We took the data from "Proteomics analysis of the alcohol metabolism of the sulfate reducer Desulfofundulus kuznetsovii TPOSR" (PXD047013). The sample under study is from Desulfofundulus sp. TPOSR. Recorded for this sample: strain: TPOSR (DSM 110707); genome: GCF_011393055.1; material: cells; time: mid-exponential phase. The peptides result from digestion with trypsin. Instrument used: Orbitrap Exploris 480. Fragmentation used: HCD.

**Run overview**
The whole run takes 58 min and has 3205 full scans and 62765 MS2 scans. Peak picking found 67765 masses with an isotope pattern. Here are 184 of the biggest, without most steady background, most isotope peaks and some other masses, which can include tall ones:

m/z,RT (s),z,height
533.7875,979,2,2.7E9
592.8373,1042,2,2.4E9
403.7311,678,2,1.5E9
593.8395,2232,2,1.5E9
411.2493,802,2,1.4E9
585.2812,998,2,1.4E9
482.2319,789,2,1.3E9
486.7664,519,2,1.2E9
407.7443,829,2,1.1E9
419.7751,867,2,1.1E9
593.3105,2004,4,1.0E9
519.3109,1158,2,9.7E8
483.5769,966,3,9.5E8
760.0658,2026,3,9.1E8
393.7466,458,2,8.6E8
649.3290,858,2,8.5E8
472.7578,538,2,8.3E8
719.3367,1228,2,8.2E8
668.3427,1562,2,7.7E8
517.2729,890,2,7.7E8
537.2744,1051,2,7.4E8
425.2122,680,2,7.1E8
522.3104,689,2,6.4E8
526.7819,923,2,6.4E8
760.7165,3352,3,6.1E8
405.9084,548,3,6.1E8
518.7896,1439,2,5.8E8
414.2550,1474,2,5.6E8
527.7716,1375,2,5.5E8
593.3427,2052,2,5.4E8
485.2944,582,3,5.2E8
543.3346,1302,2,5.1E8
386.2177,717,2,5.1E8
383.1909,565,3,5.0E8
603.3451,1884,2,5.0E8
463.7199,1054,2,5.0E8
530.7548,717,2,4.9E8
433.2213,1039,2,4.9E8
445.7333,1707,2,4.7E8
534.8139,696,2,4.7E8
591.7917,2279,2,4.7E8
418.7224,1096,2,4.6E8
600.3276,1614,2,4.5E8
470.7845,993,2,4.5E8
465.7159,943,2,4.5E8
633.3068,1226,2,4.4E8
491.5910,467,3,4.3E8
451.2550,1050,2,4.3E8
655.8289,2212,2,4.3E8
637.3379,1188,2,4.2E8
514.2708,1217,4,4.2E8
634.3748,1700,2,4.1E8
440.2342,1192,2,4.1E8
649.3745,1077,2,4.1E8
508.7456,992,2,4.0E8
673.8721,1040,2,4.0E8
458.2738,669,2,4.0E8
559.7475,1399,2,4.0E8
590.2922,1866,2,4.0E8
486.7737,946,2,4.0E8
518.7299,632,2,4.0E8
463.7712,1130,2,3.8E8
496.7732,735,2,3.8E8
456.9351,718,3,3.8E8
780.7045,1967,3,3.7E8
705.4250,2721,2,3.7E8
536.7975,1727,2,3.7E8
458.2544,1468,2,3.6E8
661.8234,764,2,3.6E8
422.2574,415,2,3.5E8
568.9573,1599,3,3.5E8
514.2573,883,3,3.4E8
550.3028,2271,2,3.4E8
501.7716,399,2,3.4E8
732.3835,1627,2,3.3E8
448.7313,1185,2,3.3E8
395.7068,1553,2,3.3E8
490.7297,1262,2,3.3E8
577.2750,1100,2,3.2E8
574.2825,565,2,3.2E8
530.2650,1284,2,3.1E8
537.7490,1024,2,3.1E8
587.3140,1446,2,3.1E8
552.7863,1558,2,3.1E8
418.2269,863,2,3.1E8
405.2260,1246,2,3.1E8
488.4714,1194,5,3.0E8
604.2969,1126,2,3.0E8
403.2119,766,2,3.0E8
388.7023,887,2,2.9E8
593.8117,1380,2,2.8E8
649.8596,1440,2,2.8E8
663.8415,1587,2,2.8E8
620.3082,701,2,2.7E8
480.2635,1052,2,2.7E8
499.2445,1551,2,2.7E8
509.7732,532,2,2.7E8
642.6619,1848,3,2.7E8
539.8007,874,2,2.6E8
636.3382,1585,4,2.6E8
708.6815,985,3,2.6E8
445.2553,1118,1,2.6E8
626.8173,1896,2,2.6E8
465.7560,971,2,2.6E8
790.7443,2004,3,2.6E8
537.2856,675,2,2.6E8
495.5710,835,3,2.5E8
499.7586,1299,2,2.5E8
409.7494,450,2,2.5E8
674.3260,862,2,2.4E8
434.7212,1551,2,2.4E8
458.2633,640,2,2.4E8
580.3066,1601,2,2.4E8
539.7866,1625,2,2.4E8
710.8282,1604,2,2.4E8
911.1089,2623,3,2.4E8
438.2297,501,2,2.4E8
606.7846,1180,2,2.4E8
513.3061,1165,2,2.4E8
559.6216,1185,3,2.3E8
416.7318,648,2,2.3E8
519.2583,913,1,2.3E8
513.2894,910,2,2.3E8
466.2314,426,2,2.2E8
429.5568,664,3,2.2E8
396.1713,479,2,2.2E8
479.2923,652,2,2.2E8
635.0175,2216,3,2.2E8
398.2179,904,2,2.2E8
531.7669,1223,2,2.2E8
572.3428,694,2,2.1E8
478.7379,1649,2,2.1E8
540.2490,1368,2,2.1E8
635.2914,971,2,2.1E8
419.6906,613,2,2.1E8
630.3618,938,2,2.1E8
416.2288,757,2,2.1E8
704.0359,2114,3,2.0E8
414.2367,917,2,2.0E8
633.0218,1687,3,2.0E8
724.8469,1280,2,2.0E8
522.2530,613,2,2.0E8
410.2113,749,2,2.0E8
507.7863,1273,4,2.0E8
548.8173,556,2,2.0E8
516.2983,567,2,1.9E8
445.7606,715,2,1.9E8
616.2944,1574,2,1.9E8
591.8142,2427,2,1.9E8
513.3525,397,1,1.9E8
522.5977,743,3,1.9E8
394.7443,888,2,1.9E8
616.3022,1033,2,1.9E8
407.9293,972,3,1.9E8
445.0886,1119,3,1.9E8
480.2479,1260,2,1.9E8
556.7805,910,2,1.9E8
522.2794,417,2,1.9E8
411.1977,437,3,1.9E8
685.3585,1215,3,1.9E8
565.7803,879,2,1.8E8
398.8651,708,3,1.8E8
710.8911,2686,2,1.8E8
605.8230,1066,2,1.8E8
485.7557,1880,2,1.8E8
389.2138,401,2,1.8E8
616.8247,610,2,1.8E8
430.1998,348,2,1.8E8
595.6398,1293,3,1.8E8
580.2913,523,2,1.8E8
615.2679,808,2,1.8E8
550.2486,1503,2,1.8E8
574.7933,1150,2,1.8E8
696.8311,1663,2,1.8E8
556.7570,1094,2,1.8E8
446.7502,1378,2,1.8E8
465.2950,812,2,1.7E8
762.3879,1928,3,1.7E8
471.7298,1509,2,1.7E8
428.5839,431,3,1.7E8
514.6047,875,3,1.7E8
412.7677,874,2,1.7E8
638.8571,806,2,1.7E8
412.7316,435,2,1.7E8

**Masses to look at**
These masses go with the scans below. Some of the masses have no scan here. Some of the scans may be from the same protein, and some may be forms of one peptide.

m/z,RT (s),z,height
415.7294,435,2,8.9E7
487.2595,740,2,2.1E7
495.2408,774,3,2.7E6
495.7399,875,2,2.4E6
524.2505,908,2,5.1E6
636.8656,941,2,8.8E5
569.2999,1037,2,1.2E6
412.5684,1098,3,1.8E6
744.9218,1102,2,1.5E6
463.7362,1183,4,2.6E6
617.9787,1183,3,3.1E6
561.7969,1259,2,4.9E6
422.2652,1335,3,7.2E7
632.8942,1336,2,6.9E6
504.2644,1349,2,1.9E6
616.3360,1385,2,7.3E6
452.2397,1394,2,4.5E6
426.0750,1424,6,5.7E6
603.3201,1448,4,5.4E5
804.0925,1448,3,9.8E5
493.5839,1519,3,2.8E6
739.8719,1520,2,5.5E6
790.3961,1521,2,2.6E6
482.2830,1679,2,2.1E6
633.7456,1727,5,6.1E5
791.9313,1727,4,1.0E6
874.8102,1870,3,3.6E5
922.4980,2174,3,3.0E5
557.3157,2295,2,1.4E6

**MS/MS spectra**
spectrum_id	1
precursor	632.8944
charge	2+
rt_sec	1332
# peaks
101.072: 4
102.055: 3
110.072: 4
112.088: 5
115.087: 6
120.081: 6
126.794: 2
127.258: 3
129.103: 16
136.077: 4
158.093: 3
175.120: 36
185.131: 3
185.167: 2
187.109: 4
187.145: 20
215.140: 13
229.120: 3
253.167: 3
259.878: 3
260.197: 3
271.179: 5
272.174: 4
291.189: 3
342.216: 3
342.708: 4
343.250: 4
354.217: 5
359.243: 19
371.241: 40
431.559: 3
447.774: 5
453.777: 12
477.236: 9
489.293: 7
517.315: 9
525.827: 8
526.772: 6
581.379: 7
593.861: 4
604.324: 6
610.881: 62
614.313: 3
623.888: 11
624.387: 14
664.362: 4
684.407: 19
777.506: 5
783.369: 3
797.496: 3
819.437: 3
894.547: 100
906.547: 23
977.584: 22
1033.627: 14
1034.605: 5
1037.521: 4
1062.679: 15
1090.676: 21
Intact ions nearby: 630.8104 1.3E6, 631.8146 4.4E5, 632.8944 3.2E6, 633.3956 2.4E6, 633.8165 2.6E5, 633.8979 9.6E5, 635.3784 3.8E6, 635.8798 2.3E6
Peaks accounted for: 175.12 [y_1 +R]; 359.24 [y_3 +AI]; 684.41 [y_6 +PVE]; 342.71 [y_6++]; 797.50 [y_7 +L]; 894.55 [y_8 +P]; 447.77 [y_8++]; 525.83 [y_9++ +R]; 215.14 [b_2 +TL]; 371.24 [b_3 +R]; 581.38 [b_5 +PL]; 291.19 [b_5++]; 777.51 [b_7 +PV]; 906.55 [b_8 +E]; 453.78 [b_8++]; 977.58 [b_9 +A]; 489.29 [b_9++]; 1090.68 [b_10 +I]; 158.09 [y_1-NH3]; 271.18 [y_2-NH3]; 342.22 [y_3-NH3]; 1033.63 [y_9-NH3]; 517.32 [y_9-NH3++]; 354.22 [b_3-NH3]; 187.15 [a_2]; 343.25 [a_3]; 1062.68 [a_10]; 623.89 [precursor-H2O++]; 624.39 [precursor-NH3++]; 185.13 [int AI]; 229.12 [int VE]; 102.06 [imm E]; 112.09 [imm R-NH3]
Proposed peptide: TLRPLPVEAIR
Match probability: 99%
Protein: 2-oxoglutarate ferredoxin oxidoreductase subunit alpha (SAMN02745219_02100, A0A1M6HUB1, Desulfofundulus thermosubterraneus)

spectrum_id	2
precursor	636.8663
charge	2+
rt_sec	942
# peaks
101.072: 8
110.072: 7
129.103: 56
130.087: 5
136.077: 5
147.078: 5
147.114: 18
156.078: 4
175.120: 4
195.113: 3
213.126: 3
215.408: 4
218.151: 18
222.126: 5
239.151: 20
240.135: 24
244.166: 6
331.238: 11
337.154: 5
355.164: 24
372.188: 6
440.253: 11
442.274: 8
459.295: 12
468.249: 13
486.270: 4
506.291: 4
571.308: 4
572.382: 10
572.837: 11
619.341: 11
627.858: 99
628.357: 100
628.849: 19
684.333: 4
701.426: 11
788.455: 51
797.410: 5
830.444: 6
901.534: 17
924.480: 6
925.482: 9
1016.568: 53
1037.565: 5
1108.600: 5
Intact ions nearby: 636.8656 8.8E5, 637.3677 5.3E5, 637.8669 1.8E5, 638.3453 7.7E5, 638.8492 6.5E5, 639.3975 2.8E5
Peaks accounted for: 147.11 [y_1 +K]; 218.15 [y_2 +A]; 331.24 [y_3 +L]; 459.30 [y_4 +Q]; 572.38 [y_5 +I]; 701.43 [y_6 +E]; 788.46 [y_7 +S]; 901.53 [y_8 +I]; 1016.57 [y_9 +D]; 572.84 [y_10++ +K]; 372.19 [b_3 +QKD]; 129.10 [y_1-H2O]; 130.09 [y_1-NH3]; 442.27 [y_4-NH3]; 239.15 [b_2-H2O]; 240.14 [b_2-NH3]; 355.16 [b_3-NH3]; 468.25 [b_4-NH3]; 684.33 [b_6-NH3]; 797.41 [b_7-NH3]; 924.48 [b_8-H2O]; 925.48 [b_8-NH3]; 1037.57 [b_9-H2O]; 1108.60 [b_10-H2O]; 101.07 [a_1]; 627.86 [precursor-H2O++]; 628.36 [precursor-NH3++]
Proposed peptide: QKDISEIQLAK
Match probability: 99%
Protein: Uncharacterized 2Fe-2 and 4Fe-4S clusters-containing protein, contains DUF4445 domain (SAMN02745219_03404, A0A1M6MDG4, Desulfofundulus thermosubterraneus)

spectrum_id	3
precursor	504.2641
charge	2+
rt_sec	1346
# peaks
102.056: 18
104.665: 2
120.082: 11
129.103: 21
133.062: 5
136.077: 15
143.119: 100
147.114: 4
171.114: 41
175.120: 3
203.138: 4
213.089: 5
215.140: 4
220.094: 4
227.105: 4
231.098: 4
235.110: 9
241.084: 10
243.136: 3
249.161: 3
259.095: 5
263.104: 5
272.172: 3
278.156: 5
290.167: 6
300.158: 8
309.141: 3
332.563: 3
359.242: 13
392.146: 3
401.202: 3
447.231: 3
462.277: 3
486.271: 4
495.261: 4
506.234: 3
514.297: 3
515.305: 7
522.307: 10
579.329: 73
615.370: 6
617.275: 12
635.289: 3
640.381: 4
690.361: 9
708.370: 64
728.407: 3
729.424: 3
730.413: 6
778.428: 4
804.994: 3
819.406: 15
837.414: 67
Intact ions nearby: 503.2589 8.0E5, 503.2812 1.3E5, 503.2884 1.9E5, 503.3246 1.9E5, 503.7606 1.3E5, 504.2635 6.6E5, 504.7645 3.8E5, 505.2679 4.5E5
Peaks accounted for: 203.14 [y_2 +LA]; 359.24 [y_3 +R]; 522.31 [y_4 +Y]; 579.33 [y_5 +G]; 290.17 [y_5++]; 708.37 [y_6 +E]; 837.41 [y_7 +E]; 171.11 [b_2 +GL]; 300.16 [b_3 +E]; 690.36 [y_6-H2O]; 819.41 [y_7-H2O]; 143.12 [a_2]; 495.26 [precursor-H2O++]; 215.14 [int LE-CO]; 231.10 [int EE-CO]; 241.08 [int EE-H2O]; 243.14 [int LE]; 259.10 [int EE]; 506.23 [int EGYR]; 102.06 [imm E]; 136.08 [imm Y]
Proposed peptide: GLEEGYRLA
Match probability: 99%
Protein: Uncharacterized 2Fe-2 and 4Fe-4S clusters-containing protein, contains DUF4445 domain (SAMN02745219_03404, A0A1M6MDG4, Desulfofundulus thermosubterraneus)

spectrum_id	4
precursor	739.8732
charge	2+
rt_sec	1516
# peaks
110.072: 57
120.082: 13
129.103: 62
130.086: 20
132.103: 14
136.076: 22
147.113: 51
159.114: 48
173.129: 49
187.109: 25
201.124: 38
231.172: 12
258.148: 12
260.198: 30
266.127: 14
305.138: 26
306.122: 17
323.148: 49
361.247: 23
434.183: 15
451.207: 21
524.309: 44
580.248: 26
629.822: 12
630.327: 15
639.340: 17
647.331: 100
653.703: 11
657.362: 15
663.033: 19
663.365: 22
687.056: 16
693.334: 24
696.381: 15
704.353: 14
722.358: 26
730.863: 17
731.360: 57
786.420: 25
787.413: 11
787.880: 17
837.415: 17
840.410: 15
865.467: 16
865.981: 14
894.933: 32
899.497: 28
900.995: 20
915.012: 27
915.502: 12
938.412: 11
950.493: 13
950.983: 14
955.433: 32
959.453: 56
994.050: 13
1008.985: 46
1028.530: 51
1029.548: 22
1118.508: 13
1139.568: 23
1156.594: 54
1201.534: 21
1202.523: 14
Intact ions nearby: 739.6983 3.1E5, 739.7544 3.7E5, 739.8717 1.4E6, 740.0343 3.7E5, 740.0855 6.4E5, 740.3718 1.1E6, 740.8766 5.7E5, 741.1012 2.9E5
Peaks accounted for: 147.11 [y_1 +K]; 260.20 [y_2 +I]; 361.25 [y_3 +T]; 524.31 [y_4 +Y]; 639.34 [y_5 +D]; 899.50 [y_7 +LF]; 1028.53 [y_8 +E]; 1156.59 [y_9 +Q]; 647.33 [y_10++ +H]; 704.35 [y_11++ +N]; 323.15 [b_3 +ANH]; 451.21 [b_4 +Q]; 580.25 [b_5 +E]; 693.33 [b_6 +L]; 840.41 [b_7 +F]; 955.43 [b_8 +D]; 1118.51 [b_9 +Y]; 129.10 [y_1-H2O]; 130.09 [y_1-NH3]; 1139.57 [y_9-NH3]; 305.14 [b_3-H2O]; 306.12 [b_3-NH3]; 434.18 [b_4-NH3]; 938.41 [b_8-NH3]; 1201.53 [b_10-H2O]; 1202.52 [b_10-NH3]; 730.86 [precursor-H2O++]; 731.36 [precursor-NH3++]; 266.13 [int HQ]; 110.07 [imm H]; 120.08 [imm F]; 136.08 [imm Y]
Proposed peptide: ANHQELFDYTIK
Match probability: 99%
Protein: 2-oxoglutarate ferredoxin oxidoreductase subunit alpha (SAMN02745219_02100, A0A1M6HUB1, Desulfofundulus thermosubterraneus)

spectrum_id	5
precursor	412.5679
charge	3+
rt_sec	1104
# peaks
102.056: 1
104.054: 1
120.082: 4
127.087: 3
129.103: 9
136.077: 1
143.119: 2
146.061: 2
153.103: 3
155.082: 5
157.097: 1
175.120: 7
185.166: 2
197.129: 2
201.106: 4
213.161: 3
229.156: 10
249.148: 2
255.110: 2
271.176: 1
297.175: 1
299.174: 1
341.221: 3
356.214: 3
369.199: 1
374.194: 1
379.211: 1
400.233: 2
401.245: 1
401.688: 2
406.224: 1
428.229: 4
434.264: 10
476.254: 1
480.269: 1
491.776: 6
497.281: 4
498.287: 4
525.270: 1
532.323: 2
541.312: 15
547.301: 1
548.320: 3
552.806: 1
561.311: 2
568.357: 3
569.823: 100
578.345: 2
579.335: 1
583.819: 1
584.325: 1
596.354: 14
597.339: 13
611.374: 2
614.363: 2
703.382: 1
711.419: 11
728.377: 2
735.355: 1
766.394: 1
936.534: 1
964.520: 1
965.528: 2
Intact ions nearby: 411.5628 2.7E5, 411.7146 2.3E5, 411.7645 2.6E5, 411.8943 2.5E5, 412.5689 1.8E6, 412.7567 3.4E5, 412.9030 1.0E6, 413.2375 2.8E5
Peaks accounted for: 175.12 [y_1 +R]; 614.36 [y_5]; 711.42 [y_6 +P]; 356.21 [y_6++]; 434.26 [y_7++ +R]; 491.78 [y_8++ +D]; 541.31 [y_9++ +V]; 569.82 [y_10++ +G]; 155.08 [b_2 +PG]; 271.18 [y_2-NH3]; 596.35 [y_5-H2O]; 597.34 [y_5-NH3]; 299.17 [y_5-NH3++]; 965.53 [y_8-NH3]; 561.31 [y_10-NH3++]; 127.09 [a_2]; 129.10 [int GV-CO]; 157.10 [int GV]; 428.23 [int GVDR]
Proposed peptide: PGVDRPPTQLR
Match probability: 99%
Protein: 2-oxoglutarate ferredoxin oxidoreductase subunit alpha (SAMN02745219_02100, A0A1M6HUB1, Desulfofundulus thermosubterraneus)

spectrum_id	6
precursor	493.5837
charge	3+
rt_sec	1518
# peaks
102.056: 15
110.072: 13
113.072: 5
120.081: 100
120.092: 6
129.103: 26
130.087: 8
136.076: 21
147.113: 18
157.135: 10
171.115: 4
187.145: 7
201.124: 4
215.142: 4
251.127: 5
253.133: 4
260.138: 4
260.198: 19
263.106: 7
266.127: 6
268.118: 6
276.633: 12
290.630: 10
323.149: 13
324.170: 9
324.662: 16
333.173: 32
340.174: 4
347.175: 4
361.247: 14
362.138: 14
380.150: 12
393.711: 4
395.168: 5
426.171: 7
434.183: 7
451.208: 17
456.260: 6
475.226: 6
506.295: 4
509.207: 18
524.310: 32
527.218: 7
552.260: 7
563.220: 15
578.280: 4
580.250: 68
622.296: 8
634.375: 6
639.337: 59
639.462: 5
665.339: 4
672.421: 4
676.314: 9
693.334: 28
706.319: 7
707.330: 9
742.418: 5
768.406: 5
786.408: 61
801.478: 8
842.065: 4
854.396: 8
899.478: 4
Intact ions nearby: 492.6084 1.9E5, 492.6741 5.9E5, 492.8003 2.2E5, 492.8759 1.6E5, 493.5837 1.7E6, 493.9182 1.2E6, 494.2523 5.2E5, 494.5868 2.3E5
Same neutral mass as scan 4, at another charge and at about the same time. The peaks in common include that scan's b_4, b_5, b_6, y_1, y_2, y_3, y_4 and y_5.
Peaks accounted for: 147.11 [y_1 +K]; 260.20 [y_2 +I]; 361.25 [y_3 +T]; 524.31 [y_4 +Y]; 639.34 [y_5 +D]; 786.41 [y_6 +F]; 393.71 [y_6++]; 323.15 [b_3 +ANH]; 451.21 [b_4 +Q]; 580.25 [b_5 +E]; 290.63 [b_5++]; 693.33 [b_6 +L]; 347.18 [b_6++]; 129.10 [y_1-H2O]; 130.09 [y_1-NH3]; 506.30 [y_4-H2O]; 768.41 [y_6-H2O]; 434.18 [b_4-NH3]; 563.22 [b_5-NH3]; 676.31 [b_6-NH3]; 665.34 [a_6]; 187.15 [int TI-CO]; 215.14 [int TI]; 263.11 [int FD]; 266.13 [int HQ]; 362.14 [int DYT-H2O]; 380.15 [int DYT]; 395.17 [int HQE]; 426.17 [int FDY]; 527.22 [int FDYT]; 102.06 [imm E]; 110.07 [imm H]; 120.08 [imm F]; 136.08 [imm Y]
Proposed peptide: ANHQELFDYTIK
Match probability: 99%
Protein: 2-oxoglutarate ferredoxin oxidoreductase subunit alpha (SAMN02745219_02100, A0A1M6HUB1, Desulfofundulus thermosubterraneus)

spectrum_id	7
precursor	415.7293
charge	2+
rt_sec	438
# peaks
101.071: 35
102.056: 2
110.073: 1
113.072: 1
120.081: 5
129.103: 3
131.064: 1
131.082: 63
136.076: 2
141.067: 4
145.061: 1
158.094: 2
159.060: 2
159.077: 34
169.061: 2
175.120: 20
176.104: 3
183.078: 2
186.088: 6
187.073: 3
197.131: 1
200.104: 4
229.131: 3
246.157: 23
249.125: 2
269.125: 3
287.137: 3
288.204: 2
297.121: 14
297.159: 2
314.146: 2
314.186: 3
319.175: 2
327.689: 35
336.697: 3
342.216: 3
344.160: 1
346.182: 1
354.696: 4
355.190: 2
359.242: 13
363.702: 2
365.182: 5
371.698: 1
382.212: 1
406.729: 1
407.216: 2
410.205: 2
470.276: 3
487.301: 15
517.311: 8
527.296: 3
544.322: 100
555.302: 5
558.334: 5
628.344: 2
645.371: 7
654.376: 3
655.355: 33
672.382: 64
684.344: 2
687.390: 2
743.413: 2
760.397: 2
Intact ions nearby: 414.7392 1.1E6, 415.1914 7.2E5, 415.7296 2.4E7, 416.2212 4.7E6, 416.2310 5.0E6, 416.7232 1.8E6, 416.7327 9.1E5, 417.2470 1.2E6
Peaks accounted for: 175.12 [y_1 +R]; 246.16 [y_2 +A]; 359.24 [y_3 +L]; 487.30 [y_4 +Q]; 544.32 [y_5 +G]; 672.38 [y_6 +Q]; 336.70 [y_6++]; 743.41 [y_7 +A]; 159.08 [b_2 +SA]; 287.14 [b_3 +Q]; 344.16 [b_4 +G]; 158.09 [y_1-NH3]; 229.13 [y_2-NH3]; 342.22 [y_3-NH3]; 470.28 [y_4-NH3]; 527.30 [y_5-NH3]; 655.36 [y_6-NH3]; 363.70 [y_7-NH3++]; 141.07 [b_2-H2O]; 269.13 [b_3-H2O]; 131.08 [a_2]; 407.22 [precursor-NH3++]; 186.09 [int QG]; 200.10 [int AQ]; 314.15 [int QGQ]; 101.07 [imm Q]
Proposed peptide: SAQGQLAR
Match probability: 99%
Protein: 2-oxoglutarate ferredoxin oxidoreductase subunit alpha (SAMN02745219_02100, A0A1M6HUB1, Desulfofundulus thermosubterraneus)

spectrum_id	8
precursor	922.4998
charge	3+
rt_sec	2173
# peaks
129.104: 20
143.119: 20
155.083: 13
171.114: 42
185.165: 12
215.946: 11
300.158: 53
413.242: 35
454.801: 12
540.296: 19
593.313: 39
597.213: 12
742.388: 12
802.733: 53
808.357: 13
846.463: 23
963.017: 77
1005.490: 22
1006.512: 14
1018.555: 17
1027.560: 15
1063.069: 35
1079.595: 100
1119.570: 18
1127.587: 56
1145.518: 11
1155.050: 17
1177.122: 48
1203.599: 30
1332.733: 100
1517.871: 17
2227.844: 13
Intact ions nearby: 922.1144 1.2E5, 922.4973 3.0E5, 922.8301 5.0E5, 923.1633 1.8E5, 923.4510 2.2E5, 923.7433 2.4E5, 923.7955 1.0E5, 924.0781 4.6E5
Peaks accounted for: 1079.60 [y_10]; 540.30 [y_10++]; 1332.73 [y_13 +PGV]; 1517.87 [y_15 +GK]; 963.02 [y_18++ +PYF]; 1027.56 [y_19++ +E]; 1063.07 [y_20++ +A]; 1127.59 [y_21++ +E]; 1177.12 [y_22++ +V]; 171.11 [b_2 +GI]; 300.16 [b_3 +E]; 413.24 [b_4 +L]; 1018.56 [y_19-H2O++]; 143.12 [a_2]; 155.08 [int PG]; 593.31 [int PYFGK]
Proposed peptide: GIELVEAEPYFGKPGVPGVDRPPTQL
Match probability: 90%
Protein: 2-oxoglutarate ferredoxin oxidoreductase subunit alpha (SAMN02745219_02100, A0A1M6HUB1, Desulfofundulus thermosubterraneus)

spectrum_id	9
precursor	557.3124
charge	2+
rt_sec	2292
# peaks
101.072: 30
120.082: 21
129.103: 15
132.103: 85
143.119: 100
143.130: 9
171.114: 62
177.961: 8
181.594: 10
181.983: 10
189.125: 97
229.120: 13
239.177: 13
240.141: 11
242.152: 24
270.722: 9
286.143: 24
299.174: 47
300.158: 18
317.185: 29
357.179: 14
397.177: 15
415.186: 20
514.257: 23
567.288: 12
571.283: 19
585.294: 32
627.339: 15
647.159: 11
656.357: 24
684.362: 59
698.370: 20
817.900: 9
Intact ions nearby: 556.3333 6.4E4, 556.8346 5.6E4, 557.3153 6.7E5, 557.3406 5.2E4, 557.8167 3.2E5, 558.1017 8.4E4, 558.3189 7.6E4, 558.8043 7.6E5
Peaks accounted for: 132.10 [y_1 +L]; 189.13 [y_2 +G]; 317.19 [y_3 +Q]; 171.11 [b_2 +AV]; 514.26 [b_5 +VED]; 571.28 [b_6 +G]; 684.36 [b_7 +L]; 299.17 [y_3-H2O]; 300.16 [y_3-NH3]; 143.12 [a_2]; 229.12 [int VE]; 242.15 [int IQ]; 286.14 [int DGL]; 415.19 [int EDGL]; 101.07 [imm Q]
Proposed peptide: AVVEDGLIQGL
Match probability: 99%
Protein: NADPH-dependent glutamate synthase beta chain (SAMN02745219_00284, A0A1M6B2G6, Desulfofundulus thermosubterraneus)

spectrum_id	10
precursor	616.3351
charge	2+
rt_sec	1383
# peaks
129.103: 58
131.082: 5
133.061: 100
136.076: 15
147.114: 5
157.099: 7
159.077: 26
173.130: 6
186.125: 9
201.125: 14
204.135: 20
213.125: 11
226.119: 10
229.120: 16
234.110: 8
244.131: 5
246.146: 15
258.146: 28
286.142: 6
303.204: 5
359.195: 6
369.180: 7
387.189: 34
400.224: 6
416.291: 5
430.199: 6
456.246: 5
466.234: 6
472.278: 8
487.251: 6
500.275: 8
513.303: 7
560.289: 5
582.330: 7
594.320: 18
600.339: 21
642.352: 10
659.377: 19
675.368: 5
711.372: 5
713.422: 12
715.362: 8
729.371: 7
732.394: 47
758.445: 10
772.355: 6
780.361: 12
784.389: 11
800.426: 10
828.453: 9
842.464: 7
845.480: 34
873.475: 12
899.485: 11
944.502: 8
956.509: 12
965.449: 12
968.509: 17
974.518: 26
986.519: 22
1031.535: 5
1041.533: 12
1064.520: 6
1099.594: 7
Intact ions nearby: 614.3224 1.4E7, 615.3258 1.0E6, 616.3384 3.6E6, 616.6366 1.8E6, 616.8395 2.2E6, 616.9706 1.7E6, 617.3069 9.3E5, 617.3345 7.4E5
Peaks accounted for: 133.06 [y_1 +N]; 246.15 [y_2 +L]; 675.37 [y_6]; 732.39 [y_7 +G]; 845.48 [y_8 +I]; 974.52 [y_9 +E]; 159.08 [b_2 +TG]; 258.15 [b_3 +V]; 387.19 [b_4 +E]; 500.28 [b_5 +I]; 800.43 [b_8 +GKD]; 899.49 [b_9 +V]; 986.52 [b_10 +S]; 1099.59 [b_11 +L]; 229.12 [y_2-NH3]; 715.36 [y_7-NH3]; 828.45 [y_8-NH3]; 956.51 [y_9-H2O]; 369.18 [b_4-H2O]; 968.51 [b_10-H2O]; 131.08 [a_2]; 359.20 [a_4]; 472.28 [a_5]; 129.10 [int GV-CO]; 157.10 [int GV]; 173.13 [int SL-CO]; 186.13 [int GK]; 201.13 [int SL]; 244.13 [int KD]; 286.14 [int GVE]; 400.22 [int GKDV]
Proposed peptide: TGVEIGKDVSLN
Match probability: 99%
Protein: NADPH-dependent glutamate synthase beta chain (SAMN02745219_00284, A0A1M6B2G6, Desulfofundulus thermosubterraneus)

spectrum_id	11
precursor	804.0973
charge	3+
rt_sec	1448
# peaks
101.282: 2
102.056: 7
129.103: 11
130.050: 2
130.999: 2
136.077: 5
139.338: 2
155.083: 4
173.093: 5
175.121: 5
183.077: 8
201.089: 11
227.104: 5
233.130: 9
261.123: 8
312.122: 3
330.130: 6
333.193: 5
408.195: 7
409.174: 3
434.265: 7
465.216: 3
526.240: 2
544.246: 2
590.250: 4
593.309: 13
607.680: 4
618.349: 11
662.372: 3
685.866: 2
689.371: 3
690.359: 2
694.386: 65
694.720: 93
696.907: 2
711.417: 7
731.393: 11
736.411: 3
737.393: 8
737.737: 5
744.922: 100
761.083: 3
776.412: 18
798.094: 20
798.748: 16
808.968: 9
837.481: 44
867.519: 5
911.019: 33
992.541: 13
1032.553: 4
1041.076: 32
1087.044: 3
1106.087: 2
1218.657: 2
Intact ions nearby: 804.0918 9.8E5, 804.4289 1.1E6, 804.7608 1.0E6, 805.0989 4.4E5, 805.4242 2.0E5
Relative to scan 5, this peptide measures about 1174.59 Da heavier. Shared peaks include that scan's y_1, y_6 and y_7++.
Peaks accounted for: 175.12 [y_1 +R]; 711.42 [y_6]; 867.52 [y_7 +R]; 434.27 [y_7++]; 618.35 [y_11++]; 744.92 [y_14++ +PGV]; 808.97 [y_15++ +K]; 837.48 [y_16++ +G]; 911.02 [y_17++ +F]; 992.54 [y_18++ +Y]; 1041.08 [y_19++ +P]; 761.08 [y_21+++ +AE]; 201.09 [b_2 +EA]; 330.13 [b_3 +E]; 590.25 [b_5 +PY]; 694.39 [y_6-NH3]; 1218.66 [y_11-NH3]; 736.41 [y_14-NH3++]; 1032.55 [y_19-NH3++]; 183.08 [b_2-H2O]; 312.12 [b_3-H2O]; 409.17 [b_4-H2O]; 102.06 [a_1]; 173.09 [a_2]; 798.09 [precursor-H2O+++]; 155.08 [int PG]; 227.10 [int EP]; 233.13 [int PY-CO]; 261.12 [int PY]; 333.19 [int FGK]; 408.20 [int PYF]; 465.22 [int PYFG]; 593.31 [int PYFGK]; 136.08 [imm Y]
Proposed peptide: EAEPYFGKPGVPGVDRPPTQLR
Match probability: 99%
Protein: 2-oxoglutarate ferredoxin oxidoreductase subunit alpha (SAMN02745219_02100, A0A1M6HUB1, Desulfofundulus thermosubterraneus)

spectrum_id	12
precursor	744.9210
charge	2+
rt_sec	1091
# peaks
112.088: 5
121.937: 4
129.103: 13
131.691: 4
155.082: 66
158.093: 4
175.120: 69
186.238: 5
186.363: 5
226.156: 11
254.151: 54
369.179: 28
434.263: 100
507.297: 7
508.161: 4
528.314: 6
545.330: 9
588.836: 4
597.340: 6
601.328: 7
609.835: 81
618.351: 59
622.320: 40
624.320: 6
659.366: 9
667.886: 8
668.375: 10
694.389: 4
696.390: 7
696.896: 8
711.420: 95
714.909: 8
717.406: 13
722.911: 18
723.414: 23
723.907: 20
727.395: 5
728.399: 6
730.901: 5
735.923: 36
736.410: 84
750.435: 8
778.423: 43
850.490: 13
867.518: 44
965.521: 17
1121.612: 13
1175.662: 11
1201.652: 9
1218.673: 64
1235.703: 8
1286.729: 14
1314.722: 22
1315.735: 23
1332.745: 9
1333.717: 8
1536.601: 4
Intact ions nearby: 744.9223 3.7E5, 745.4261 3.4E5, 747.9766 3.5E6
Compared with scan 5, the neutral mass is about 253.15 Da heavier. The peaks in common include that scan's b_2, y_1, y_6 and y_7++. Moved by the same mass, divided by the ion's charge: scan 5's y_5 to 867.52 (y_7 here), y_8++ to 618.35 (y_11++ here), y_9++ to 667.89 (y_12++ here), y_10++ to 696.39 (y_13++ here).
Peaks accounted for: 175.12 [y_1 +R]; 711.42 [y_6]; 867.52 [y_7 +R]; 434.26 [y_7++]; 1235.70 [y_11]; 618.35 [y_11++]; 667.89 [y_12++ +V]; 696.39 [y_13++ +G]; 155.08 [b_2 +PG]; 254.15 [b_3 +V]; 507.30 [b_6 +PGV]; 622.32 [b_7 +D]; 778.42 [b_8 +R]; 1201.65 [b_12]; 601.33 [b_12++]; 1314.72 [b_13 +L]; 158.09 [y_1-NH3]; 597.34 [y_5-NH3]; 694.39 [y_6-NH3]; 850.49 [y_7-NH3]; 965.52 [y_8-NH3]; 1121.61 [y_10-NH3]; 1218.67 [y_11-NH3]; 609.84 [y_11-NH3++]; 659.37 [y_12-NH3++]; 226.16 [a_3]; 1286.73 [a_13]; 735.92 [precursor-H2O++]; 736.41 [precursor-NH3++]; 369.18 [int PGVD]; 112.09 [imm R-NH3]; 696.90 [y_13++ iso1]; 1315.74 [b_13 iso1]
Proposed peptide: PGVPGVDRPPTQLR
Match probability: 99%
Protein: 2-oxoglutarate ferredoxin oxidoreductase subunit alpha (SAMN02745219_02100, A0A1M6HUB1, Desulfofundulus thermosubterraneus)

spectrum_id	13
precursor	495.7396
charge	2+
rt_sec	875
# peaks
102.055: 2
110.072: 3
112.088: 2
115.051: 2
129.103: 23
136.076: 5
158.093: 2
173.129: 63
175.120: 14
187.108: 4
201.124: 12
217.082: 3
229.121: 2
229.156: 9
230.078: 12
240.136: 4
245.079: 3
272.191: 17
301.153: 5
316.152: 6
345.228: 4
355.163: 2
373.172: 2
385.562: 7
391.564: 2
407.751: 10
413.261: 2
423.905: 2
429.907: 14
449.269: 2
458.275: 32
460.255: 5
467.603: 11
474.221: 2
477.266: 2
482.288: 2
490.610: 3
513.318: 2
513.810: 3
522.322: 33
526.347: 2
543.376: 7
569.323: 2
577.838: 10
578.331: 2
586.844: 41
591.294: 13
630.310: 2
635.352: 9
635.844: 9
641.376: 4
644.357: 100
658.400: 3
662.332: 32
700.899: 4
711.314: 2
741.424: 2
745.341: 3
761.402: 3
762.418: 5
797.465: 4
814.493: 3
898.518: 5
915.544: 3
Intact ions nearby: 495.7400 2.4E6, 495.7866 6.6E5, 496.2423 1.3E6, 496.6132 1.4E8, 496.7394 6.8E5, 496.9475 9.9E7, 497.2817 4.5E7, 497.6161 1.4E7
Peaks accounted for: 175.12 [y_1 +R]; 345.23 [y_3 +VA]; 460.26 [y_4 +D]; 591.29 [y_5 +M]; 662.33 [y_6 +A]; 761.40 [y_7 +V]; 115.05 [b_2 +GG]; 230.08 [b_3 +D]; 158.09 [y_1-NH3]; 112.09 [imm R-NH3]
Proposed peptide: GGDVAMDVAR
Match probability: 90%
Protein: NADPH-dependent glutamate synthase beta chain (SAMN02745219_00284, A0A1M6B2G6, Desulfofundulus thermosubterraneus)

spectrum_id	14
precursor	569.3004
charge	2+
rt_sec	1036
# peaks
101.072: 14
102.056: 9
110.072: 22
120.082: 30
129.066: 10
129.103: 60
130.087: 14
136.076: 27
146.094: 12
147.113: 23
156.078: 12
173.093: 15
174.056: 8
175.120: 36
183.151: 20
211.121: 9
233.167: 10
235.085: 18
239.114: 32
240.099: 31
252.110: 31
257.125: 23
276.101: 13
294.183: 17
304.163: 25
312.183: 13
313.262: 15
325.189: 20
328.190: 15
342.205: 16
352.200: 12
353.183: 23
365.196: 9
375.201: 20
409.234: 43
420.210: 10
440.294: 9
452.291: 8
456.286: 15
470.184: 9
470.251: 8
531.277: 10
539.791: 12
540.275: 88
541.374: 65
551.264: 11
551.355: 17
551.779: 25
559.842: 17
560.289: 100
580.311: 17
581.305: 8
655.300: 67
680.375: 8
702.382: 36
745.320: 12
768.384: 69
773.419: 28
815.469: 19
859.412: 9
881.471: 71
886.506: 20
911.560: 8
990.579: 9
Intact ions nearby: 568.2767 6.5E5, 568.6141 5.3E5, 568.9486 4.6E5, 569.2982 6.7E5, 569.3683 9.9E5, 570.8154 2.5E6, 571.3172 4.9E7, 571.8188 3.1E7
Peaks accounted for: 175.12 [y_1 +R]; 312.18 [y_2 +H]; 409.23 [y_3 +P]; 540.28 [y_4 +M]; 655.30 [y_5 +D]; 768.38 [y_6 +L]; 881.47 [y_7 +I]; 257.13 [b_2 +QQ]; 239.11 [b_2-H2O]; 240.10 [b_2-NH3]; 352.20 [b_3-H2O]; 353.18 [b_3-NH3]; 580.31 [b_5-H2O]; 101.07 [a_1]; 560.29 [precursor-H2O++]; 342.21 [int ILD]; 110.07 [imm H]
Proposed peptide: QQILDMPHR
Match probability: 99%
Protein: Glyceraldehyde-3-phosphate dehydrogenase (SAMN02745219_00590, A0A1M6C463, Desulfofundulus thermosubterraneus)

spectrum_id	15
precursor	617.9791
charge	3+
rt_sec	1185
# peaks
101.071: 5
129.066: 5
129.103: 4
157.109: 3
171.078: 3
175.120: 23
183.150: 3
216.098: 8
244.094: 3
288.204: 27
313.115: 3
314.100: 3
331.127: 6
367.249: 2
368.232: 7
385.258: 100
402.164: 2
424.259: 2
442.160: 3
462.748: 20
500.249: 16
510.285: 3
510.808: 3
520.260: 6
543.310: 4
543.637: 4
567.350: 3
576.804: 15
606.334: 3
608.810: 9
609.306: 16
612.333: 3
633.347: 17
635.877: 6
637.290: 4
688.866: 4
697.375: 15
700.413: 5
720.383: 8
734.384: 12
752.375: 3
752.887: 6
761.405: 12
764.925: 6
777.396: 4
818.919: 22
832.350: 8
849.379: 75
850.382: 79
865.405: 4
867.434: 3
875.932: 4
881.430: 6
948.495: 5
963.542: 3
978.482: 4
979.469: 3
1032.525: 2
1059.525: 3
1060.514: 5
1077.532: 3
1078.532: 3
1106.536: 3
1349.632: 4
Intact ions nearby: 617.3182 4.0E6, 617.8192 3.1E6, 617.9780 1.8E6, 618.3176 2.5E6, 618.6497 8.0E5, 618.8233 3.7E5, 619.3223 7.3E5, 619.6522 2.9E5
Peaks accounted for: 175.12 [y_1 +R]; 288.20 [y_2 +L]; 462.75 [y_7++]; 520.26 [y_8++ +D]; 576.80 [y_9++ +L]; 633.35 [y_10++ +I]; 697.38 [y_11++ +Q]; 761.41 [y_12++ +Q]; 818.92 [y_13++ +D]; 216.10 [b_2 +TN]; 331.13 [b_3 +D]; 157.11 [y_1-H2O]; 688.87 [y_11-NH3++]; 752.89 [y_12-NH3++]; 867.43 [y_14-NH3++]; 313.12 [b_3-H2O]; 314.10 [b_3-NH3]; 442.16 [b_4-NH3]; 101.07 [imm Q]
Proposed peptide: TNDQQILDMPHRDLR
Match probability: 99%
Protein: Glyceraldehyde-3-phosphate dehydrogenase (SAMN02745219_00590, A0A1M6C463, Desulfofundulus thermosubterraneus)

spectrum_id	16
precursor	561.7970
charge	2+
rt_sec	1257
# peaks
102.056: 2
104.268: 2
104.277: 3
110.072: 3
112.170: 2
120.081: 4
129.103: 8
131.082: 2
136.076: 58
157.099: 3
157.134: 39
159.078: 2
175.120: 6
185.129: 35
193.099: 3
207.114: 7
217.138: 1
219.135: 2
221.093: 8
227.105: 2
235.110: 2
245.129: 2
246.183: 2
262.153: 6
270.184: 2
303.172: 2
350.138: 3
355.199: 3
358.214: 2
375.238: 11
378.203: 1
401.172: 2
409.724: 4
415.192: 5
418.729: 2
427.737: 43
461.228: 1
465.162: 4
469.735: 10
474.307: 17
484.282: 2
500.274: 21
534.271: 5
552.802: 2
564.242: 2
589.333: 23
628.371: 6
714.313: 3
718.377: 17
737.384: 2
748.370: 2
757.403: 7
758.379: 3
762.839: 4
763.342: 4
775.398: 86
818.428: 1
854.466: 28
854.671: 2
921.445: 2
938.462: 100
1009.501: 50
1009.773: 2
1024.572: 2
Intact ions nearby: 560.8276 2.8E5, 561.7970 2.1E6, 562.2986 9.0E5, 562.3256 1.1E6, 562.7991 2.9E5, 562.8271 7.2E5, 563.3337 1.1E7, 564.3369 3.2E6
Peaks accounted for: 175.12 [y_1 +R]; 262.15 [y_2 +S]; 375.24 [y_3 +I]; 474.31 [y_4 +V]; 589.33 [y_5 +D]; 718.38 [y_6 +E]; 775.40 [y_7 +G]; 938.46 [y_8 +Y]; 469.74 [y_8++]; 1009.50 [y_9 +A]; 185.13 [b_2 +IA]; 245.13 [y_2-NH3]; 358.21 [y_3-NH3]; 758.38 [y_7-NH3]; 921.45 [y_8-NH3]; 157.13 [a_2]; 193.10 [int YG-CO]; 207.11 [int AY-CO]; 221.09 [int YG]; 235.11 [int AY]; 350.14 [int YGE]; 401.17 [int GEDV]; 465.16 [int YGED]; 102.06 [imm E]; 136.08 [imm Y]
Proposed peptide: IAYGEDVISR
Match probability: 99%
Protein: Uncharacterized 2Fe-2 and 4Fe-4S clusters-containing protein, contains DUF4445 domain (SAMN02745219_03404, A0A1M6MDG4, Desulfofundulus thermosubterraneus)

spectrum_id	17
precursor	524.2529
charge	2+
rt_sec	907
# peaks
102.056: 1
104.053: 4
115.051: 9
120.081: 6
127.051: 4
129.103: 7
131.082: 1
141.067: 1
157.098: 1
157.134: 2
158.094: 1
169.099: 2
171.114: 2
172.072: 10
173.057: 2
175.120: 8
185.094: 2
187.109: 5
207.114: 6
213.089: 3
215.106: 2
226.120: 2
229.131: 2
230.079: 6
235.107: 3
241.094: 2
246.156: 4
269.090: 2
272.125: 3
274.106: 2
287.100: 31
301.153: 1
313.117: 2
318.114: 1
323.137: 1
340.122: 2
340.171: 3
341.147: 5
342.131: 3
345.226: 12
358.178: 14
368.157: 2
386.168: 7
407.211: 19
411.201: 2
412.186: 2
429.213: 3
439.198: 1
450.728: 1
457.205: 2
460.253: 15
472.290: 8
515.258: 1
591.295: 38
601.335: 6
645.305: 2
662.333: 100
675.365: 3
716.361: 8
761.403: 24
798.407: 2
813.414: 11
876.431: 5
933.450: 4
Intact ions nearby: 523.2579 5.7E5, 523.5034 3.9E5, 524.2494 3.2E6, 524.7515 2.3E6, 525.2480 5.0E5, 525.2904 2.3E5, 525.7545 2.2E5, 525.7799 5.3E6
Compared with scan 13, this peptide measures about 57.03 Da heavier. The peaks in common include scan 13's b_2, y_1, y_3, y_4, y_5, y_6 and y_7. Shifted by that mass: that scan's b_3 to 287.10 (b_4 here).
Peaks accounted for: 175.12 [y_1 +R]; 246.16 [y_2 +A]; 345.23 [y_3 +V]; 460.25 [y_4 +D]; 591.30 [y_5 +M]; 662.33 [y_6 +A]; 761.40 [y_7 +V]; 876.43 [y_8 +D]; 933.45 [y_9 +G]; 115.05 [b_2 +GG]; 172.07 [b_3 +G]; 287.10 [b_4 +D]; 386.17 [b_5 +V]; 457.21 [b_6 +A]; 158.09 [y_1-NH3]; 229.13 [y_2-NH3]; 645.31 [y_6-NH3]; 269.09 [b_4-H2O]; 368.16 [b_5-H2O]; 439.20 [b_6-H2O]; 429.21 [a_6]; 171.11 [int VA]; 173.06 [int GD]; 187.11 [int DV-CO]; 215.11 [int DV]; 230.08 [int GGD]; 272.13 [int GDV]; 318.11 [int AMD]; 104.05 [imm M]
Proposed peptide: GGGDVAMDVAR
Match probability: 99%
Protein: NADPH-dependent glutamate synthase beta chain (SAMN02745219_00284, A0A1M6B2G6, Desulfofundulus thermosubterraneus)

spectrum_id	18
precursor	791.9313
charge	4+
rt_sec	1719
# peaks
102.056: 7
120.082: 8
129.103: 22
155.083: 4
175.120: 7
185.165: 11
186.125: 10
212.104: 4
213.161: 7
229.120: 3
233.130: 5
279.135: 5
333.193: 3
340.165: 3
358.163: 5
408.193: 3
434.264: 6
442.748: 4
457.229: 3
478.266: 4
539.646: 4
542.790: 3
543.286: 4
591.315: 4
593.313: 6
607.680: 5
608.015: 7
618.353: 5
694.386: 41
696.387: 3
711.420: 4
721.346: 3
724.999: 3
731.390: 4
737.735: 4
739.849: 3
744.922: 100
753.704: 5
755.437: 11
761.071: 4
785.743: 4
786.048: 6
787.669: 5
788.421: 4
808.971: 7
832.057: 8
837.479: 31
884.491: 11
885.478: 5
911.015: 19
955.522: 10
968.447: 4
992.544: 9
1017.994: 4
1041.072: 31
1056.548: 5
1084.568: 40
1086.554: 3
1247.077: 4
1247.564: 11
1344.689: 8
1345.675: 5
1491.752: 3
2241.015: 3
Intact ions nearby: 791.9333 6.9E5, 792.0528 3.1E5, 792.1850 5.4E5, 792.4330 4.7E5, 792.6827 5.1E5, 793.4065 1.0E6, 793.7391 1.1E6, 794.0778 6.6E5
Relative to scan 11, the neutral mass is about 754.43 Da heavier. The peaks in common include that scan's y_11++, y_14++, y_15++, y_16++, y_17++, y_18++, y_19++ and y_21+++. Moved by the same mass: scan 11's b_2 to 955.52 (b_9 here), b_3 to 1084.57 (b_10 here), b_5 to 1344.69 (b_12 here).
Peaks accounted for: 175.12 [y_1 +R]; 711.42 [y_6]; 434.26 [y_7++ +R]; 618.35 [y_11++]; 696.39 [y_13++ +GV]; 744.92 [y_14++ +P]; 808.97 [y_15++ +K]; 539.65 [y_15+++]; 837.48 [y_16++ +G]; 911.02 [y_17++ +F]; 607.68 [y_17+++]; 992.54 [y_18++ +Y]; 1041.07 [y_19++ +P]; 694.39 [y_19+++]; 761.07 [y_21+++ +AE]; 543.29 [b_5]; 755.44 [b_7 +LV]; 884.49 [b_8 +E]; 442.75 [b_8++]; 955.52 [b_9 +A]; 478.27 [b_9++]; 1084.57 [b_10 +E]; 542.79 [b_10++]; 591.32 [b_11++ +P]; 1344.69 [b_12 +Y]; 1491.75 [b_13 +F]; 787.67 [precursor-NH3++++]; 155.08 [int PG]; 185.17 [int LV-CO]; 186.13 [int GK]; 213.16 [int LV]; 229.12 [int VE]; 333.19 [int FGK]; 408.19 [int PYF]; 593.31 [int PYFGK]; 102.06 [imm E]; 120.08 [imm F]; 608.02 [y_17+++ iso1]
Proposed peptide: SRGIELVEAEPYFGKPGVPGVDRPPTQLR
Match probability: 99%
Protein: 2-oxoglutarate ferredoxin oxidoreductase subunit alpha (SAMN02745219_02100, A0A1M6HUB1, Desulfofundulus thermosubterraneus)

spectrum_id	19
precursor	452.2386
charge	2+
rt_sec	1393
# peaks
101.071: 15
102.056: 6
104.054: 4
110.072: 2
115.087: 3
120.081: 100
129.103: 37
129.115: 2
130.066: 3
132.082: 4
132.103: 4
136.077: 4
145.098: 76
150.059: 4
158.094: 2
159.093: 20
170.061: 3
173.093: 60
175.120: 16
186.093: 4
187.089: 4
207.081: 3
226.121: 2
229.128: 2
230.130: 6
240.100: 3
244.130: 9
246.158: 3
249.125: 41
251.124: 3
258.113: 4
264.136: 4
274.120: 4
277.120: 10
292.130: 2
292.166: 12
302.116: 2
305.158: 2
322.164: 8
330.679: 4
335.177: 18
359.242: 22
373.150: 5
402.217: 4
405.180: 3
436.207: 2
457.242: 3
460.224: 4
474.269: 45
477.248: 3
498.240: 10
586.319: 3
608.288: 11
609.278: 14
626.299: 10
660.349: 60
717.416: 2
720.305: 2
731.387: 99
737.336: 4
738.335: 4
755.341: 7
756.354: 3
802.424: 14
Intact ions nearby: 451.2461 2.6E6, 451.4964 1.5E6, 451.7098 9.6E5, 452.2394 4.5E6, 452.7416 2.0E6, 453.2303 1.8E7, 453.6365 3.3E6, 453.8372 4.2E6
Peaks accounted for: 175.12 [y_1 +R]; 246.16 [y_2 +A]; 359.24 [y_3 +L]; 474.27 [y_4 +D]; 660.35 [y_5 +W]; 330.68 [y_5++]; 731.39 [y_6 +A]; 802.42 [y_7 +A]; 173.09 [b_2 +TA]; 244.13 [b_3 +A]; 158.09 [y_1-NH3]; 229.13 [y_2-NH3]; 457.24 [y_4-NH3]; 322.16 [y_5-NH3++]; 226.12 [b_3-H2O]; 145.10 [a_2]; 274.12 [int WD-CO]; 302.12 [int WD]; 373.15 [int AWD]; 129.12 [imm R]; 159.09 [imm W]
Proposed peptide: TAAWDLAR
Match probability: 99%
Protein: NADPH-dependent glutamate synthase beta chain (SAMN02745219_00284, A0A1M6B2G6, Desulfofundulus thermosubterraneus)

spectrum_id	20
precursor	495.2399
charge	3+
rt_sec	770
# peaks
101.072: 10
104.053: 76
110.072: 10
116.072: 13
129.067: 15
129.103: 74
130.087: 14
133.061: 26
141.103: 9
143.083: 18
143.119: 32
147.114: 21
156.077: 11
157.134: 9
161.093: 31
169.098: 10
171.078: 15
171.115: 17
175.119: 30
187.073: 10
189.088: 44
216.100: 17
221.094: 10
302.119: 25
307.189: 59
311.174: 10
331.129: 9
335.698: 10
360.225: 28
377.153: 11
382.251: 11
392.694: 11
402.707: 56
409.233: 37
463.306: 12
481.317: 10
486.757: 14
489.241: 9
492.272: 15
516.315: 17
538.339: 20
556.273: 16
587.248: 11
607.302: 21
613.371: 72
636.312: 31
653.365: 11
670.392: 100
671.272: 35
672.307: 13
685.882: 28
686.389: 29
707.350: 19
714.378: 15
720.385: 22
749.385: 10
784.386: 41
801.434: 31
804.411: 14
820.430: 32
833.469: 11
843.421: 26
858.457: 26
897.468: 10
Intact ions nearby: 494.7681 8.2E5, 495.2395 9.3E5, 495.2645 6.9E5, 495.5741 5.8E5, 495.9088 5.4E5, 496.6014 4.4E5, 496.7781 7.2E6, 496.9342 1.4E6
Compared with scan 15, this peptide measures about 368.22 Da lighter. The peaks in common include that scan's b_2, b_3 and y_1. Moved by the same mass, divided by the ion's charge: that scan's y_9++ to 392.69 (y_6++ here).
Peaks accounted for: 175.12 [y_1 +R]; 409.23 [y_3 +PH]; 556.27 [y_4 +M[Oxidation]]; 784.39 [y_6 +LD]; 392.69 [y_6++]; 897.47 [y_7 +I]; 216.10 [b_2 +TN]; 331.13 [b_3 +D]; 587.25 [b_5 +QQ]; 492.27 [y_4-CH4SO]; 607.30 [y_5-CH4SO]; 720.39 [y_6-CH4SO]; 833.47 [y_7-CH4SO]; 489.24 [precursor-H2O+++]; 101.07 [imm Q]; 104.05 [imm M]; 110.07 [imm H]
Proposed peptide: TNDQQILDM[Oxidation]PHR
Match probability: 99%
Protein: Glyceraldehyde-3-phosphate dehydrogenase (SAMN02745219_00590, A0A1M6C463, Desulfofundulus thermosubterraneus)

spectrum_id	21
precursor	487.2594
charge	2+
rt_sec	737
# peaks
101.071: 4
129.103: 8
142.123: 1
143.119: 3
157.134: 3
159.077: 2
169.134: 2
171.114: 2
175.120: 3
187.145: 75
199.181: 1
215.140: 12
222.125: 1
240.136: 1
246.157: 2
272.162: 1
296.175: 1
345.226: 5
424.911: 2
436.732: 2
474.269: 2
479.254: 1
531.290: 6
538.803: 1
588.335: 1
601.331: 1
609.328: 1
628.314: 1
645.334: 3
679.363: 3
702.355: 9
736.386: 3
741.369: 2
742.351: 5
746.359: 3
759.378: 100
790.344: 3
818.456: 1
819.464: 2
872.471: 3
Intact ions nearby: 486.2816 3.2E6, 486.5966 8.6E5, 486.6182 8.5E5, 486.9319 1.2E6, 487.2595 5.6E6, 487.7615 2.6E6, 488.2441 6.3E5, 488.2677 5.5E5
Peaks accounted for: 175.12 [y_1 +R]; 345.23 [y_3 +GL]; 474.27 [y_4 +E]; 531.29 [y_5 +G]; 645.33 [y_6 +N]; 702.36 [y_7 +G]; 759.38 [y_8 +G]; 436.73 [y_9++ +L]; 215.14 [b_2 +TL]; 272.16 [b_3 +G]; 628.31 [y_6-NH3]; 741.37 [y_8-H2O]; 742.35 [y_8-NH3]; 187.15 [a_2]; 143.12 [int LG-CO]; 171.11 [int LG]
Proposed peptide: TLGGNGEGLR
Match probability: 99%
Protein: 2-oxoglutarate ferredoxin oxidoreductase subunit alpha (SAMN02745219_02100, A0A1M6HUB1, Desulfofundulus thermosubterraneus)

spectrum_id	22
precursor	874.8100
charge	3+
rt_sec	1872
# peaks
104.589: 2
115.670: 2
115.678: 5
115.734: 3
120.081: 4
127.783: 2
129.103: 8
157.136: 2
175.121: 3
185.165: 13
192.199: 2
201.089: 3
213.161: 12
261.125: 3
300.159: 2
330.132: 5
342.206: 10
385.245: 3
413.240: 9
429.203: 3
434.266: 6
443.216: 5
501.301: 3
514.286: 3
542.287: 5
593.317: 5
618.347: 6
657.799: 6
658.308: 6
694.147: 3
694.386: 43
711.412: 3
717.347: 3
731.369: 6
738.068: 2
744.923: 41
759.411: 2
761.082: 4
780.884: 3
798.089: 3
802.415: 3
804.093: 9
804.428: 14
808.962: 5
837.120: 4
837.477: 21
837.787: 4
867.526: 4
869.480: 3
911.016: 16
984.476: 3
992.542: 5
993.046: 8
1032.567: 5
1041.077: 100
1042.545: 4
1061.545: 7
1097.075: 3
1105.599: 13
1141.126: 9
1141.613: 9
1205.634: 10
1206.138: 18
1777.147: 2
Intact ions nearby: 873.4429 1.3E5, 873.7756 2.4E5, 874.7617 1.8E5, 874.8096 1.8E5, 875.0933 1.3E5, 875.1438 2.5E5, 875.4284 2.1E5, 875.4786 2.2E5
Relative to scan 11, this peptide measures about 212.14 Da heavier. Recurring here: scan 11's y_11++, y_14++, y_15++, y_16++, y_17++, y_18++, y_19++ and y_21+++.
Peaks accounted for: 175.12 [y_1 +R]; 711.41 [y_6]; 867.53 [y_7 +R]; 434.27 [y_7++]; 618.35 [y_11++]; 744.92 [y_14++ +PGV]; 808.96 [y_15++ +K]; 837.48 [y_16++ +G]; 911.02 [y_17++ +F]; 992.54 [y_18++ +Y]; 1041.08 [y_19++ +P]; 1105.60 [y_20++ +E]; 1141.13 [y_21++ +A]; 761.08 [y_21+++]; 1205.63 [y_22++ +E]; 804.09 [y_22+++]; 837.12 [y_23+++ +V]; 213.16 [b_2 +LV]; 342.21 [b_3 +E]; 413.24 [b_4 +A]; 542.29 [b_5 +E]; 802.42 [b_7 +PY]; 694.39 [y_6-NH3]; 1032.57 [y_19-NH3++]; 1097.08 [y_20-NH3++]; 185.17 [a_2]; 385.25 [a_4]; 201.09 [int EA]; 261.13 [int PY]; 300.16 [int VEA]; 330.13 [int EAE]; 429.20 [int VEAE]; 120.08 [imm F]; 804.43 [y_22+++ iso1]; 993.05 [y_18++ iso1]; 1206.14 [y_22++ iso1]
Proposed peptide: LVEAEPYFGKPGVPGVDRPPTQLR
Match probability: 99%
Protein: 2-oxoglutarate ferredoxin oxidoreductase subunit alpha (SAMN02745219_02100, A0A1M6HUB1, Desulfofundulus thermosubterraneus)

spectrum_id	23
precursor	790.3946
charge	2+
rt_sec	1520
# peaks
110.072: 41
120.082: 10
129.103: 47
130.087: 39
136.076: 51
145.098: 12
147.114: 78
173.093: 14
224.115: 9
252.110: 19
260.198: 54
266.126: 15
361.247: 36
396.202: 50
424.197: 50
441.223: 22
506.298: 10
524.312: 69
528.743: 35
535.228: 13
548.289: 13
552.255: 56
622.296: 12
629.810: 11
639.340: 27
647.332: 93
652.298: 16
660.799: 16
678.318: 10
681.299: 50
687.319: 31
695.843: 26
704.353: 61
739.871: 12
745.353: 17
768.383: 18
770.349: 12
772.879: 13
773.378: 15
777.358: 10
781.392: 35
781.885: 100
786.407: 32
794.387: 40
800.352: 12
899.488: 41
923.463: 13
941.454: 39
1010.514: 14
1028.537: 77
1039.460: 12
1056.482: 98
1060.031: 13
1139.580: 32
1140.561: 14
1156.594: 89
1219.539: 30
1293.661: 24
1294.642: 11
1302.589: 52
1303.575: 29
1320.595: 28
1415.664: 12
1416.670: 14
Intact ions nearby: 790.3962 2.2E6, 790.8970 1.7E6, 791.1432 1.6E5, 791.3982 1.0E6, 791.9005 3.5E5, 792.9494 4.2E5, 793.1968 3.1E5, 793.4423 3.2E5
Relative to scan 4, this peptide measures about 101.04 Da heavier. The two peak together, so the shorter may have broken off the longer in the ion source. The peaks in common include scan 4's y_3, y_4, y_5, y_7, y_8, y_9, y_10++ and y_11++. Shifted by that mass: scan 4's b_3 to 424.20 (b_4 here), b_4 to 552.26 (b_5 here), b_5 to 681.30 (b_6 here), b_6 to 794.39 (b_7 here), b_7 to 941.45 (b_8 here).
Peaks accounted for: 147.11 [y_1 +K]; 260.20 [y_2 +I]; 361.25 [y_3 +T]; 524.31 [y_4 +Y]; 639.34 [y_5 +D]; 786.41 [y_6 +F]; 899.49 [y_7 +L]; 1028.54 [y_8 +E]; 1156.59 [y_9 +Q]; 1293.66 [y_10 +H]; 647.33 [y_10++]; 704.35 [y_11++ +N]; 739.87 [y_12++ +A]; 173.09 [b_2 +TA]; 424.20 [b_4 +NH]; 552.26 [b_5 +Q]; 681.30 [b_6 +E]; 794.39 [b_7 +L]; 941.45 [b_8 +F]; 1056.48 [b_9 +D]; 528.74 [b_9++]; 1219.54 [b_10 +Y]; 1320.60 [b_11 +T]; 660.80 [b_11++]; 129.10 [y_1-H2O]; 130.09 [y_1-NH3]; 506.30 [y_4-H2O]; 695.84 [y_11-NH3++]; 535.23 [b_5-NH3]; 777.36 [b_7-NH3]; 1039.46 [b_9-NH3]; 1302.59 [b_11-H2O]; 1303.58 [b_11-NH3]; 1415.66 [b_12-H2O]; 145.10 [a_2]; 396.20 [a_4]; 781.39 [precursor-H2O++]; 781.89 [precursor-NH3++]; 224.12 [int NH-CO]; 252.11 [int NH]; 266.13 [int HQ]; 110.07 [imm H]; 120.08 [imm F]; 136.08 [imm Y]; 1416.67 [b_12-H2O iso1]
Proposed peptide: TANHQELFDYTIK
Match probability: 99%
Protein: 2-oxoglutarate ferredoxin oxidoreductase subunit alpha (SAMN02745219_02100, A0A1M6HUB1, Desulfofundulus thermosubterraneus)

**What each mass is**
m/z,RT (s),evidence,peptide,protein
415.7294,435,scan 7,SAQGQLAR,2-oxoglutarate ferredoxin oxidoreductase subunit alpha (A0A1M6HUB1)
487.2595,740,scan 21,TLGGNGEGLR,2-oxoglutarate ferredoxin oxidoreductase subunit alpha (A0A1M6HUB1)
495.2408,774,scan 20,TNDQQILDM[Oxidation]PHR,Glyceraldehyde-3-phosphate dehydrogenase (A0A1M6C463)
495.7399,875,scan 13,GGDVAMDVAR,NADPH-dependent glutamate synthase beta chain (A0A1M6B2G6)
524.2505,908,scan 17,GGGDVAMDVAR,NADPH-dependent glutamate synthase beta chain (A0A1M6B2G6)
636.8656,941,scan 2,QKDISEIQLAK,"Uncharacterized 2Fe-2 and 4Fe-4S clusters-containing protein, contains DUF4445 domain (A0A1M6MDG4)"
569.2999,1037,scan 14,QQILDMPHR,Glyceraldehyde-3-phosphate dehydrogenase (A0A1M6C463)
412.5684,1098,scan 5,PGVDRPPTQLR,2-oxoglutarate ferredoxin oxidoreductase subunit alpha (A0A1M6HUB1)
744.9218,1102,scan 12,PGVPGVDRPPTQLR,2-oxoglutarate ferredoxin oxidoreductase subunit alpha (A0A1M6HUB1)
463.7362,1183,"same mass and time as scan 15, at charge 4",TNDQQILDMPHRDLR,Glyceraldehyde-3-phosphate dehydrogenase (A0A1M6C463)
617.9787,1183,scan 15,TNDQQILDMPHRDLR,Glyceraldehyde-3-phosphate dehydrogenase (A0A1M6C463)
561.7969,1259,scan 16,IAYGEDVISR,"Uncharacterized 2Fe-2 and 4Fe-4S clusters-containing protein, contains DUF4445 domain (A0A1M6MDG4)"
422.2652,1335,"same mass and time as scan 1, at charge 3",TLRPLPVEAIR,2-oxoglutarate ferredoxin oxidoreductase subunit alpha (A0A1M6HUB1)
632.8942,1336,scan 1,TLRPLPVEAIR,2-oxoglutarate ferredoxin oxidoreductase subunit alpha (A0A1M6HUB1)
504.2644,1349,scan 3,GLEEGYRLA,"Uncharacterized 2Fe-2 and 4Fe-4S clusters-containing protein, contains DUF4445 domain (A0A1M6MDG4)"
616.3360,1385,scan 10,TGVEIGKDVSLN,NADPH-dependent glutamate synthase beta chain (A0A1M6B2G6)
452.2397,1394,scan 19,TAAWDLAR,NADPH-dependent glutamate synthase beta chain (A0A1M6B2G6)
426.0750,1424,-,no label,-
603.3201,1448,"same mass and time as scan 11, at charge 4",EAEPYFGKPGVPGVDRPPTQLR,2-oxoglutarate ferredoxin oxidoreductase subunit alpha (A0A1M6HUB1)
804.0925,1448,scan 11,EAEPYFGKPGVPGVDRPPTQLR,2-oxoglutarate ferredoxin oxidoreductase subunit alpha (A0A1M6HUB1)
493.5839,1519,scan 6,ANHQELFDYTIK,2-oxoglutarate ferredoxin oxidoreductase subunit alpha (A0A1M6HUB1)
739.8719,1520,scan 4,ANHQELFDYTIK,2-oxoglutarate ferredoxin oxidoreductase subunit alpha (A0A1M6HUB1)
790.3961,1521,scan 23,TANHQELFDYTIK,2-oxoglutarate ferredoxin oxidoreductase subunit alpha (A0A1M6HUB1)
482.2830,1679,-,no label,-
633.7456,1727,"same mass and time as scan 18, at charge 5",SRGIELVEAEPYFGKPGVPGVDRPPTQLR,2-oxoglutarate ferredoxin oxidoreductase subunit alpha (A0A1M6HUB1)
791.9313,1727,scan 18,SRGIELVEAEPYFGKPGVPGVDRPPTQLR,2-oxoglutarate ferredoxin oxidoreductase subunit alpha (A0A1M6HUB1)
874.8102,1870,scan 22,LVEAEPYFGKPGVPGVDRPPTQLR,2-oxoglutarate ferredoxin oxidoreductase subunit alpha (A0A1M6HUB1)
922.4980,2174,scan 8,GIELVEAEPYFGKPGVPGVDRPPTQL,2-oxoglutarate ferredoxin oxidoreductase subunit alpha (A0A1M6HUB1)
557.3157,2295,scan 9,AVVEDGLIQGL,NADPH-dependent glutamate synthase beta chain (A0A1M6B2G6)

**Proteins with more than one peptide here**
- Scans 1, 4, 5, 6, 7, 8, 11, 12, 18, 21, 22 and 23: 11 peptides of 2-oxoglutarate ferredoxin oxidoreductase subunit alpha (SAMN02745219_02100, A0A1M6HUB1, Desulfofundulus thermosubterraneus). These scans cover residues 133-142, 147-159, 193-221, 294-304 and 318-325 of its 362 residues.
- Scans 2, 3 and 16: 3 peptides of Uncharacterized 2Fe-2 and 4Fe-4S clusters-containing protein, contains DUF4445 domain (SAMN02745219_03404, A0A1M6MDG4, Desulfofundulus thermosubterraneus). These scans cover residues 74-82, 230-239 and 493-503 of its 610 residues.
- Scans 9, 10, 13, 17 and 19: 5 peptides of NADPH-dependent glutamate synthase beta chain (SAMN02745219_00284, A0A1M6B2G6, Desulfofundulus thermosubterraneus). These scans cover residues 111-118, 166-177, 234-244 and 291-301 of its 678 residues.
- Scans 14, 15 and 20: 3 peptides of Glyceraldehyde-3-phosphate dehydrogenase (SAMN02745219_00590, A0A1M6C463, Desulfofundulus thermosubterraneus). These scans cover residues 190-204 of its 343 residues.